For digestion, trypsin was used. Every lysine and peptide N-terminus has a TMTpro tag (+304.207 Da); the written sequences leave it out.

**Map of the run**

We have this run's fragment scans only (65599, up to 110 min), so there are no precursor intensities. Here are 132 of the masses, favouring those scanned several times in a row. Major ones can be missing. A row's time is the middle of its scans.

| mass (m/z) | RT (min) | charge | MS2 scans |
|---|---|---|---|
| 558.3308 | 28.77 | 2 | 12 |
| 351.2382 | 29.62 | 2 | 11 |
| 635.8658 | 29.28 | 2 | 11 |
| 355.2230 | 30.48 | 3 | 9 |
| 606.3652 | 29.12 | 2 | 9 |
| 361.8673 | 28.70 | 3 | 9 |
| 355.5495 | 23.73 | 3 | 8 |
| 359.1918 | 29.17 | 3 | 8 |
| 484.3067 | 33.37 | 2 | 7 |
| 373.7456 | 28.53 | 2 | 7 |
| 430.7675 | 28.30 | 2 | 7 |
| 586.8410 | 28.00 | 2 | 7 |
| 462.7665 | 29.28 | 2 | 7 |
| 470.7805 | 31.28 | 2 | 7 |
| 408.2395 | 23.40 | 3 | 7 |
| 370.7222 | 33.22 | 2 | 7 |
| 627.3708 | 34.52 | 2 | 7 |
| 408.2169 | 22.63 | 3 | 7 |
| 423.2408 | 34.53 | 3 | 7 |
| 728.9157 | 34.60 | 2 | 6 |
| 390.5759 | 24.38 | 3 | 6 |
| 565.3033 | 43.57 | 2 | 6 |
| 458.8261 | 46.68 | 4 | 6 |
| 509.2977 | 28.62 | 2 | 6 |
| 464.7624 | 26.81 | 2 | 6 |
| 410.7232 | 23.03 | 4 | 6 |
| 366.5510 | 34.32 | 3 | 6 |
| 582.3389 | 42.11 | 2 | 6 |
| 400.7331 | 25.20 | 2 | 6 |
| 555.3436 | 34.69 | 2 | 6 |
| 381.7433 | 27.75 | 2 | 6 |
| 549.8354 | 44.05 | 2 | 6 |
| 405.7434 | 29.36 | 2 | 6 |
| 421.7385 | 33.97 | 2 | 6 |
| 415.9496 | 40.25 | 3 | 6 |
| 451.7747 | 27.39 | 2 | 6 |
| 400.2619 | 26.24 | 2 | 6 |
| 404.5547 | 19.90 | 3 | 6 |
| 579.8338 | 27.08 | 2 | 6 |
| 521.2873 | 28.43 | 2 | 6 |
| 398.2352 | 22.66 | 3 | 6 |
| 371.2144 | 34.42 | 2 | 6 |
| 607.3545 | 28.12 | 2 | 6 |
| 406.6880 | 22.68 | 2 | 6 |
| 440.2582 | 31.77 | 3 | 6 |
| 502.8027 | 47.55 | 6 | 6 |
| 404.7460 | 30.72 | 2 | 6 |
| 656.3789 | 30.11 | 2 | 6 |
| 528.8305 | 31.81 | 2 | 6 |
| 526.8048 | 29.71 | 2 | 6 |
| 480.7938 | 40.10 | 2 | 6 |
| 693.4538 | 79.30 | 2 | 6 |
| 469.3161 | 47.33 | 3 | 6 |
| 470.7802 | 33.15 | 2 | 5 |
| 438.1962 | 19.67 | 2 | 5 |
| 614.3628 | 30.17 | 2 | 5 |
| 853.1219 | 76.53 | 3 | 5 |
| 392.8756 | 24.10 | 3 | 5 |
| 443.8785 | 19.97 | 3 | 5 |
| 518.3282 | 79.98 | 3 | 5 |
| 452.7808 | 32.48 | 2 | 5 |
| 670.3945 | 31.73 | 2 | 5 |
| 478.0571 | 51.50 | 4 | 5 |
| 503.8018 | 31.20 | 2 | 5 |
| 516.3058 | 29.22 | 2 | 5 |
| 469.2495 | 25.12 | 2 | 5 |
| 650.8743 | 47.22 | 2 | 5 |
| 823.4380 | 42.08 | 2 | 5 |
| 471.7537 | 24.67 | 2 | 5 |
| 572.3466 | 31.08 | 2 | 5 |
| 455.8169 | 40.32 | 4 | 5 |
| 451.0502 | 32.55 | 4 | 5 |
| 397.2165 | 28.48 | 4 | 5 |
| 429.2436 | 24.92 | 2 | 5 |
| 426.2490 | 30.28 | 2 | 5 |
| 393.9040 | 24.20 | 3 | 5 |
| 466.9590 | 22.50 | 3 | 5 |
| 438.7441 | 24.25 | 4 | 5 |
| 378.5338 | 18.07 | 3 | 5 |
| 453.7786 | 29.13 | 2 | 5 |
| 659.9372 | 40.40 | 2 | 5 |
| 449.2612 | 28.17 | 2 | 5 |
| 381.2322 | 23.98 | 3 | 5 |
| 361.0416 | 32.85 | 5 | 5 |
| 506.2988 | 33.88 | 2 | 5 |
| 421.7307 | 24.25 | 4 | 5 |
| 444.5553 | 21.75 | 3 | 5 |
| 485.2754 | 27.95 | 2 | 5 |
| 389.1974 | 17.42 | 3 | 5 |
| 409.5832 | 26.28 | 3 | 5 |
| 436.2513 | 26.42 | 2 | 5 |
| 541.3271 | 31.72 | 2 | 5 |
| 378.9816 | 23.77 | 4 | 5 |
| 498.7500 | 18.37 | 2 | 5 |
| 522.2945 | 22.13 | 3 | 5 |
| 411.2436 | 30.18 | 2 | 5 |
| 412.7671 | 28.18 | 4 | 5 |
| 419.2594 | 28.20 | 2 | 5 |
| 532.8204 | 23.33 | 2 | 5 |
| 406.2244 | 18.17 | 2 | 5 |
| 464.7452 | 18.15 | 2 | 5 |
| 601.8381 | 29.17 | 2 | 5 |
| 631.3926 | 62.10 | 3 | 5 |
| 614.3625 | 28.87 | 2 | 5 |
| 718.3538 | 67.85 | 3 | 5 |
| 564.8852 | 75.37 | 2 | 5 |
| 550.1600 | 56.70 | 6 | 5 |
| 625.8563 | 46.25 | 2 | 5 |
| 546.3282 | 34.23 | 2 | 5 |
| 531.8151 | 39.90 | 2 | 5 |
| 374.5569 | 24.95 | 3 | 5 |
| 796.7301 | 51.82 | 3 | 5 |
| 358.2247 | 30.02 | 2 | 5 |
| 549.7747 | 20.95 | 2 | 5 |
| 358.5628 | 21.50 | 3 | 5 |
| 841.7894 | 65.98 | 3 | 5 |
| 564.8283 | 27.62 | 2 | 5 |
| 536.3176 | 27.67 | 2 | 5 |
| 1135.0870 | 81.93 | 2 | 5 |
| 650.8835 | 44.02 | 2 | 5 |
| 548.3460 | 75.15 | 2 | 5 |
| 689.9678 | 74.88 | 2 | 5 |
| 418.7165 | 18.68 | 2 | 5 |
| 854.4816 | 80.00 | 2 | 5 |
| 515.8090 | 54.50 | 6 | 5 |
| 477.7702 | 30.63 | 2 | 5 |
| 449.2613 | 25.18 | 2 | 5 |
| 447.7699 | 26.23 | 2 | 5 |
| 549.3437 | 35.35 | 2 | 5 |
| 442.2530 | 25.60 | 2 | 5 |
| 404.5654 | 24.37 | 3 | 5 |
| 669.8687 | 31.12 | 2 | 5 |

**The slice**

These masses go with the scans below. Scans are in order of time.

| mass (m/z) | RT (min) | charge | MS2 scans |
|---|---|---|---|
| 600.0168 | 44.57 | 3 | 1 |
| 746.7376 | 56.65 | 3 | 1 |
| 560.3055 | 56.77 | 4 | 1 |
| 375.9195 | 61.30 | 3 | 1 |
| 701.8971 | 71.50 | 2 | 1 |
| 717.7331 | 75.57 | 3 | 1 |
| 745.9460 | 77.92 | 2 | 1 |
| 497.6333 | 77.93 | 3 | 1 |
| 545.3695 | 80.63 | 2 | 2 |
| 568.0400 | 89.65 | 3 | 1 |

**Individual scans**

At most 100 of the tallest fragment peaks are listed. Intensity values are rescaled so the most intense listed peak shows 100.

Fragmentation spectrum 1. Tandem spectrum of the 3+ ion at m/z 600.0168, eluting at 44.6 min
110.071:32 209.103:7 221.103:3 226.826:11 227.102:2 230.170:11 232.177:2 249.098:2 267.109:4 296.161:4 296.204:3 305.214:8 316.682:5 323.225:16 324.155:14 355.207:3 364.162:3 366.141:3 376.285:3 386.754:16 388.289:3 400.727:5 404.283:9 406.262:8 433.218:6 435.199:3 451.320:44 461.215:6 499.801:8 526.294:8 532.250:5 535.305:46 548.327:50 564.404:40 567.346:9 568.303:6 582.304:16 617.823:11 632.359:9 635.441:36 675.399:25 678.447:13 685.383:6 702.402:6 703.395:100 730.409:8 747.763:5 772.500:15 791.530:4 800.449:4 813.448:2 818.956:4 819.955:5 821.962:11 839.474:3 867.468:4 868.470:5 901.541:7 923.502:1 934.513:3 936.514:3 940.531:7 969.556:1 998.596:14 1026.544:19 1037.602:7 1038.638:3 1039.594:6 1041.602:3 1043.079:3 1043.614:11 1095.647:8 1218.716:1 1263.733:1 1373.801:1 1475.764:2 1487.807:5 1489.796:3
Peaks accounted for: {"451.320": "y1 +K", "564.404": "y2 +I", "635.441": "y3 +A", "772.500": "y4 +H", "386.754": "y4^2+", "901.541": "y5 +E", "998.596": "y6 +P", "499.801": "y6^2+", "1095.647": "y7 +P", "548.327": "y7^2+", "1263.733": "y9 +PA", "406.262": "b1 +T", "535.305": "b2 +E", "632.359": "b3 +P", "703.395": "b4 +A", "800.449": "b5 +P", "1026.544": "b7 +PE", "582.304": "b8^2+ +H", "617.823": "b9^2+ +A", "685.383": "b4-H2O", "675.399": "a4", "209.103": "int. HA", "227.102": "int. EP", "249.098": "int. EH-H2O", "267.109": "int. EH", "324.155": "int. PPE", "364.162": "int. PEH", "435.199": "int. PEHA", "461.215": "int. PPEH", "532.250": "int. PPEHA", "110.071": "Imm-H", "305.214": "intact tag"}
Best match: TEPAPPEHAIK
Conf.: near certain, 99%

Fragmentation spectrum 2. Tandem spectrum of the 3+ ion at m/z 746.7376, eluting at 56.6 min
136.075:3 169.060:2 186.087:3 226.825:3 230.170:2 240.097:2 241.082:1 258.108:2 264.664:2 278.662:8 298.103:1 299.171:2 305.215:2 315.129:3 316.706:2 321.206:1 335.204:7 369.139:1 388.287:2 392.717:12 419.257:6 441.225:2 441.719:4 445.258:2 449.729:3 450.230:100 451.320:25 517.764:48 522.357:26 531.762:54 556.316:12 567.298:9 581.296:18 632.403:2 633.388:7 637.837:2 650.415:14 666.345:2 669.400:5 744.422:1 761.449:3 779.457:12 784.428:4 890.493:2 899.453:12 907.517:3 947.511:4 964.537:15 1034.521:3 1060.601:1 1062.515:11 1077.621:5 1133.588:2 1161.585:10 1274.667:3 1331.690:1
Peaks accounted for: {"451.320": "y1 +K", "522.357": "y2 +A", "650.415": "y3 +Q", "779.457": "y4 +E", "907.517": "y5 +Q", "964.537": "y6 +G", "1077.621": "y7 +I", "419.257": "b1 +N", "556.316": "b2 +H", "278.662": "b2^2+", "669.400": "b3 +L", "335.204": "b3^2+", "784.428": "b4 +D", "392.717": "b4^2+", "899.453": "b5 +D", "450.230": "b5^2+", "1062.515": "b6 +Y", "531.762": "b6^2+", "1161.585": "b7 +V", "581.296": "b7^2+", "1274.667": "b8 +I", "637.837": "b8^2+", "1331.690": "b9 +G", "666.345": "b9^2+", "632.403": "y3-H2O", "633.388": "y3-NH3", "761.449": "y4-H2O", "890.493": "y5-NH3", "445.258": "y5-H2O^2+", "947.511": "y6-NH3", "1060.601": "y7-NH3", "441.225": "b5-H2O^2+", "441.719": "b5-NH3^2+", "1034.521": "a6", "1133.588": "a7", "186.087": "int. GQ", "240.097": "int. QE-H2O", "258.108": "int. QE", "299.171": "int. IGQ", "315.129": "int. GQE", "136.075": "Imm-Y", "305.215": "intact tag"}
Best match: NHLDDYVIGQEQAK
Conf.: near certain, 99%

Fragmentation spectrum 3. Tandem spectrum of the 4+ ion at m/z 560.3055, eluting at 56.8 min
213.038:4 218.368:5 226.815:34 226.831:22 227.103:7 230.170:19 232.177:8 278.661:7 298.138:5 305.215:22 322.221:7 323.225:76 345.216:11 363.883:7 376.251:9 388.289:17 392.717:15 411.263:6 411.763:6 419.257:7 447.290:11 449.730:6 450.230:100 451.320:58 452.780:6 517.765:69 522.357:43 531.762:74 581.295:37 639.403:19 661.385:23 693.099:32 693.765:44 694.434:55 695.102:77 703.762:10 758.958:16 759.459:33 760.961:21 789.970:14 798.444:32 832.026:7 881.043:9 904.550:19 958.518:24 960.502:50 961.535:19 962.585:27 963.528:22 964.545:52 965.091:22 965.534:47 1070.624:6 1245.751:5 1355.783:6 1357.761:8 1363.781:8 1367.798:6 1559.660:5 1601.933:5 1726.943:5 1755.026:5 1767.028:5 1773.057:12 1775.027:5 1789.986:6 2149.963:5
Same neutral mass as scan 2, at another charge and at about the same time. Recurring here: that scan's b2^2+, b4^2+, b5^2+, b6^2+, b7^2+, y1, y2 and y6.
Peaks accounted for: {"451.320": "y1 +K", "522.357": "y2 +A", "964.545": "y6", "419.257": "b1 +N", "278.661": "b2^2+ +H", "392.717": "b4^2+ +LD", "450.230": "b5^2+ +D", "531.762": "b6^2+ +Y", "581.295": "b7^2+ +V", "305.215": "intact tag"}
Best match: NHLDDYVIGQEQAK
Conf.: near certain, 99%

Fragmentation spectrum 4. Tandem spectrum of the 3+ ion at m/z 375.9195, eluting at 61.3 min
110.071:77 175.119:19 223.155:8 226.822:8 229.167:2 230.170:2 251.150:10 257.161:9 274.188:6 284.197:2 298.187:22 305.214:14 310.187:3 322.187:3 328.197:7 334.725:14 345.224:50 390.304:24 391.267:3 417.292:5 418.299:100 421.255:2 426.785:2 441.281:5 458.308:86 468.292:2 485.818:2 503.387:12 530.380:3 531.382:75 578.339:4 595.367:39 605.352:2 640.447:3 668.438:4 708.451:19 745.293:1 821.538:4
Peaks accounted for: {"175.119": "y1 +R", "274.188": "y2 +V", "345.224": "y3 +A", "458.308": "y4 +L", "595.367": "y5 +H", "298.187": "y5^2+", "708.451": "y6 +I", "418.299": "b1 +L", "531.382": "b2 +I", "668.438": "b3 +H", "334.725": "b3^2+", "391.267": "b4^2+ +L", "426.785": "b5^2+ +A", "257.161": "y2-NH3", "328.197": "y3-NH3", "441.281": "y4-NH3", "578.339": "y5-NH3", "390.304": "a1", "503.387": "a2", "640.447": "a3", "223.155": "int. IH-CO", "251.150": "int. IH", "284.197": "int. LAV", "322.187": "int. HLA", "421.255": "int. HLAV", "110.071": "Imm-H", "305.214": "intact tag"}
Best match: LIHLAVR
Conf.: near certain, 99%

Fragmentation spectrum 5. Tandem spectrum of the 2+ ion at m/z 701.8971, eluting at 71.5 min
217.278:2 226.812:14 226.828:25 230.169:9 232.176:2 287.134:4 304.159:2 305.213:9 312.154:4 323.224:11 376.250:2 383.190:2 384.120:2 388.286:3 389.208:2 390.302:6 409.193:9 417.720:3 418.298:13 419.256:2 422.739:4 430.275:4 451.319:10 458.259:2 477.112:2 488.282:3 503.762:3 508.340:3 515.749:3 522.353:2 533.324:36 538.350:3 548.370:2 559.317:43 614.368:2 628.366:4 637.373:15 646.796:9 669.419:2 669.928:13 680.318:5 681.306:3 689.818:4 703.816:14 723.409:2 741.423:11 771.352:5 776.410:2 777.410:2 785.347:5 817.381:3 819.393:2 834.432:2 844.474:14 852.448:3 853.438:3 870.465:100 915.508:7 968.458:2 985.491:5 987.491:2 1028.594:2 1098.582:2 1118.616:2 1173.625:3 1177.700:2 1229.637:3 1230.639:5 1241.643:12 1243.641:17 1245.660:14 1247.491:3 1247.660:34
Peaks accounted for: {"304.159": "y2 +RE", "488.282": "y4 +LA", "559.317": "y5 +A", "870.465": "y8 +PVD", "985.491": "y9 +D", "418.298": "b1 +L", "533.324": "b2 +D", "844.474": "b5 +PVD", "915.508": "b6 +A", "1028.594": "b7 +L", "628.366": "b9^2+ +AR", "287.134": "y2-NH3", "852.448": "y8-H2O", "853.438": "y8-NH3", "968.458": "y9-NH3", "390.302": "a1", "312.154": "int. DPV", "383.190": "int. PVDA", "305.213": "intact tag"}
Best match: LDPVDALARE
Conf.: very likely, 95%

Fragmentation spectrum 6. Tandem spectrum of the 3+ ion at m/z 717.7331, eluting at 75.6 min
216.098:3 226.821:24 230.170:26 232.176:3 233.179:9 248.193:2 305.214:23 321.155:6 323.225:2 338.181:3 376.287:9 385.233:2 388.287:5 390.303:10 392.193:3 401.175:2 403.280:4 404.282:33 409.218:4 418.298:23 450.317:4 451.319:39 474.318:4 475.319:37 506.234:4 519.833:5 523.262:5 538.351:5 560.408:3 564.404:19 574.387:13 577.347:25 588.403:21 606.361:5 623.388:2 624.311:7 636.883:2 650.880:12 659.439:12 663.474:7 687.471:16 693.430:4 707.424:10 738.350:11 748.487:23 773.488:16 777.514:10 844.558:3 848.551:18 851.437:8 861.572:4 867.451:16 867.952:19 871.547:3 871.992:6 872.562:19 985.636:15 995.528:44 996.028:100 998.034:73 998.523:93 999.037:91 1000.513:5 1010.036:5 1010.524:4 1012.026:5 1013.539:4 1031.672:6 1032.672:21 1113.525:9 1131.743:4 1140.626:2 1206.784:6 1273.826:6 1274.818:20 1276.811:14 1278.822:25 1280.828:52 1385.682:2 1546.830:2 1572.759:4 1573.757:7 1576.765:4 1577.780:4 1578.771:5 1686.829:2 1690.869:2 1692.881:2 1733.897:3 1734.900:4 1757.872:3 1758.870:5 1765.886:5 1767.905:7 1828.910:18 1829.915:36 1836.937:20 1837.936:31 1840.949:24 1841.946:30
Peaks accounted for: {"338.181": "y2 +YR", "409.218": "y3 +A", "523.262": "y4 +N", "624.311": "y5 +T", "738.350": "y6 +N", "851.437": "y7 +L", "1113.525": "y9 +DF", "1733.897": "y12 +GMK", "867.451": "y12^2+", "418.298": "b1 +L", "475.319": "b2 +G", "606.361": "b3 +M", "519.833": "b4^2+ +K", "577.347": "b5^2+ +D", "650.880": "b6^2+ +F", "707.424": "b7^2+ +L", "871.992": "b10^2+ +NTN", "321.155": "y2-NH3", "392.193": "y3-NH3", "506.234": "y4-NH3", "390.303": "a1", "401.175": "int. NTNA", "305.214": "intact tag", "867.952": "y12^2+ 13C", "1734.900": "y12 13C"}
Best match: LGMKDFLNTNAYR
Conf.: near certain, 99%
Apparently also in the isolation window: VAVLPLSK [z=2] - y1 451.319, y2 538.351, b3 574.387, b4 687.471, y4 748.487, y5 861.572, y7 1031.672

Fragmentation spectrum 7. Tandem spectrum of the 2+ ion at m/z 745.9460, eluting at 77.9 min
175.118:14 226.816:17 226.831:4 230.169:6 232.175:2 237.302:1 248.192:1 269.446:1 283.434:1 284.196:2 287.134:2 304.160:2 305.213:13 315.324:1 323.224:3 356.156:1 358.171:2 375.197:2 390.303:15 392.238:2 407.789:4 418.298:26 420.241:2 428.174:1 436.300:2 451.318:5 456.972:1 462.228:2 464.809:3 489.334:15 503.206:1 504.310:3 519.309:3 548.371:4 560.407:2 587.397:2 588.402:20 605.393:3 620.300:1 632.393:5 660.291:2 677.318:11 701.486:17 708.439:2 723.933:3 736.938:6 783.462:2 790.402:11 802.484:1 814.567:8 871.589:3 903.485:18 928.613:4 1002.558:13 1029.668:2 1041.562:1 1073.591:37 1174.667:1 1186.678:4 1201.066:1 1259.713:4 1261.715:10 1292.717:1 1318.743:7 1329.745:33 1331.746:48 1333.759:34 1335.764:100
Peaks accounted for: {"175.118": "y1 +R", "304.160": "y2 +E", "375.197": "y3 +A", "462.228": "y4 +S", "620.300": "y6 +GT", "677.318": "y7 +G", "790.402": "y8 +L", "903.485": "y9 +L", "1002.558": "y10 +V", "1073.591": "y11 +A", "418.298": "b1 +I", "489.334": "b2 +A", "588.402": "b3 +V", "701.486": "b4 +L", "814.567": "b5 +L", "871.589": "b6 +G", "928.613": "b7 +G", "1029.668": "b8 +T", "287.134": "y2-NH3", "358.171": "y3-NH3", "660.291": "y7-NH3", "390.303": "a1", "560.407": "a3", "736.938": "parent-H2O^2+", "284.196": "int. AVL", "305.213": "intact tag"}
Best match: IAVLLGGTSAER
Conf.: near certain, 99%

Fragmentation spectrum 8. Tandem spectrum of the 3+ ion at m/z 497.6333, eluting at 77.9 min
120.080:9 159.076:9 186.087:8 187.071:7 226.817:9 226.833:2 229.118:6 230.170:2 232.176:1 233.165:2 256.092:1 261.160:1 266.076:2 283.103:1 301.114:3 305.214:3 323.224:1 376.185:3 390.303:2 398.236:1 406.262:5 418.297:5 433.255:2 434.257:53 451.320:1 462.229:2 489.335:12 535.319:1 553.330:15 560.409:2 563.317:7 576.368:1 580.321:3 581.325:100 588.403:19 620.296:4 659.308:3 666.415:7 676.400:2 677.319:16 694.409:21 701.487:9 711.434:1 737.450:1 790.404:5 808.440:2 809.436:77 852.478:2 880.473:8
Same neutral mass as scan 7, at another charge and at about the same time. Shared peaks include scan 7's b1, b2, b3, b4, y4, y6, y7 and y8.
Peaks accounted for: {"462.229": "y4", "620.296": "y6 +GT", "677.319": "y7 +G", "790.404": "y8 +L", "418.297": "b1 +I", "489.335": "b2 +A", "588.403": "b3 +V", "701.487": "b4 +L", "659.308": "y7-H2O", "390.303": "a1", "560.409": "a3", "305.214": "intact tag"}
Best match: IAVLLGGTSAER
Conf.: near certain, 99%

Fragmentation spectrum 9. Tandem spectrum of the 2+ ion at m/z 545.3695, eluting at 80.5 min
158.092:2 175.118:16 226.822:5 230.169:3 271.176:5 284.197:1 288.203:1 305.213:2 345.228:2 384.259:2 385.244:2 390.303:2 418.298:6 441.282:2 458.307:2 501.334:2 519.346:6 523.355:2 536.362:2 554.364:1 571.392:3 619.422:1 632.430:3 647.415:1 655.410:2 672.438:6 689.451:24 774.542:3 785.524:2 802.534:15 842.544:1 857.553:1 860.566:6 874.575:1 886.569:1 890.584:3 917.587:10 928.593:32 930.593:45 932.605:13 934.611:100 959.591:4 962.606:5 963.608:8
Peaks accounted for: {"175.118": "y1 +R", "288.203": "y2 +L", "458.307": "y4 +GL", "571.392": "y5 +L", "672.438": "y6 +T", "418.298": "b1 +L", "519.346": "b2 +T", "632.430": "b3 +L", "689.451": "b4 +G", "802.534": "b5 +L", "158.092": "y1-NH3", "271.176": "y2-NH3", "384.259": "y3-NH3", "441.282": "y4-NH3", "554.364": "y5-NH3", "655.410": "y6-NH3", "501.334": "b2-H2O", "390.303": "a1", "774.542": "a5", "536.362": "parent-H2O^2+", "284.197": "int. LGL", "385.244": "int. TLGL", "305.213": "intact tag"}
Best match: LTLGLLR
Conf.: near certain, 99%

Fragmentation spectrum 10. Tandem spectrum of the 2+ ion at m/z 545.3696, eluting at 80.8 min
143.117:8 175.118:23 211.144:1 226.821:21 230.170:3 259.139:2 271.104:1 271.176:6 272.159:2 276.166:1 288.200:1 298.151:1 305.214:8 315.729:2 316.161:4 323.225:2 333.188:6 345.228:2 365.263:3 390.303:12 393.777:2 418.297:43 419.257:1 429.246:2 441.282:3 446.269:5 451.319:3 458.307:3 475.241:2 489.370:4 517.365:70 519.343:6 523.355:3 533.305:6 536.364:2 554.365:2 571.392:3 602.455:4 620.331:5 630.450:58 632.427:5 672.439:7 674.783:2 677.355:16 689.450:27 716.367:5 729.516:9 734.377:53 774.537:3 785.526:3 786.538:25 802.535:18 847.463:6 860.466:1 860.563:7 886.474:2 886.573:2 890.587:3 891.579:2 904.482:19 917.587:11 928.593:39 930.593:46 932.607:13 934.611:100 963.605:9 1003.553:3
The same precursor as scan 9 and at about the same time. Recurring here: scan 9's b3, b4, b5, y1, y2, y4, y5 and y6.
Peaks accounted for: {"175.118": "y1 +R", "288.200": "y2 +L", "458.307": "y4 +GL", "571.392": "y5 +L", "672.439": "y6 +T", "418.297": "b1 +L", "519.343": "b2 +T", "632.427": "b3 +L", "689.450": "b4 +G", "802.535": "b5 +L", "271.176": "y2-NH3", "441.282": "y4-NH3", "554.365": "y5-NH3", "390.303": "a1", "774.537": "a5", "536.364": "parent-H2O^2+", "272.159": "int. TLG", "305.214": "intact tag"}
Best match: LTLGLLR
Conf.: near certain, 98%

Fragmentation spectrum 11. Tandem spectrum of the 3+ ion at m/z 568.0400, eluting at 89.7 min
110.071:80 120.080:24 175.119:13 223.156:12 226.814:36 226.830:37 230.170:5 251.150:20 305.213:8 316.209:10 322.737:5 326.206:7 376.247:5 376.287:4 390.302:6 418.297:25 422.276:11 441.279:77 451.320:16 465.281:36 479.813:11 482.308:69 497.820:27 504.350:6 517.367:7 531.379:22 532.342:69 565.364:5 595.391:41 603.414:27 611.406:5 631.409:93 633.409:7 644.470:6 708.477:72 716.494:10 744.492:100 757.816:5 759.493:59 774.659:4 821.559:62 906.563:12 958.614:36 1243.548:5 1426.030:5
Peaks accounted for: {"175.119": "y1 +R", "482.308": "y4 +PPL", "595.391": "y5 +L", "708.477": "y6 +I", "821.559": "y7 +L", "958.614": "y8 +H", "479.813": "y8^2+", "418.297": "b1 +L", "532.342": "b2 +N", "631.409": "b3 +V", "744.492": "b4 +I", "441.279": "b5^2+ +H", "497.820": "b6^2+ +L", "465.281": "y4-NH3", "390.302": "a1", "504.350": "a2", "603.414": "a3", "716.494": "a4", "223.156": "int. IH-CO", "251.150": "int. IH", "110.071": "Imm-H", "305.213": "intact tag"}
Best match: LNVIHLILPPLR
Conf.: near certain, 99%

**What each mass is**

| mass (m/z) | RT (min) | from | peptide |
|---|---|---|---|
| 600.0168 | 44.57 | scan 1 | TEPAPPEHAIK |
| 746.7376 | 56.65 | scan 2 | NHLDDYVIGQEQAK |
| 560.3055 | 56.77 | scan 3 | NHLDDYVIGQEQAK |
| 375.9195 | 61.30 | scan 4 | LIHLAVR |
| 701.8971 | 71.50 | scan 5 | LDPVDALARE |
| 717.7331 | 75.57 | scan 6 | LGMKDFLNTNAYR |
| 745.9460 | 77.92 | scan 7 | IAVLLGGTSAER |
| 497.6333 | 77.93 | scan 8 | IAVLLGGTSAER |
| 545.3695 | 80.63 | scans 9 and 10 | LTLGLLR |
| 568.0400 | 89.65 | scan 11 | LNVIHLILPPLR |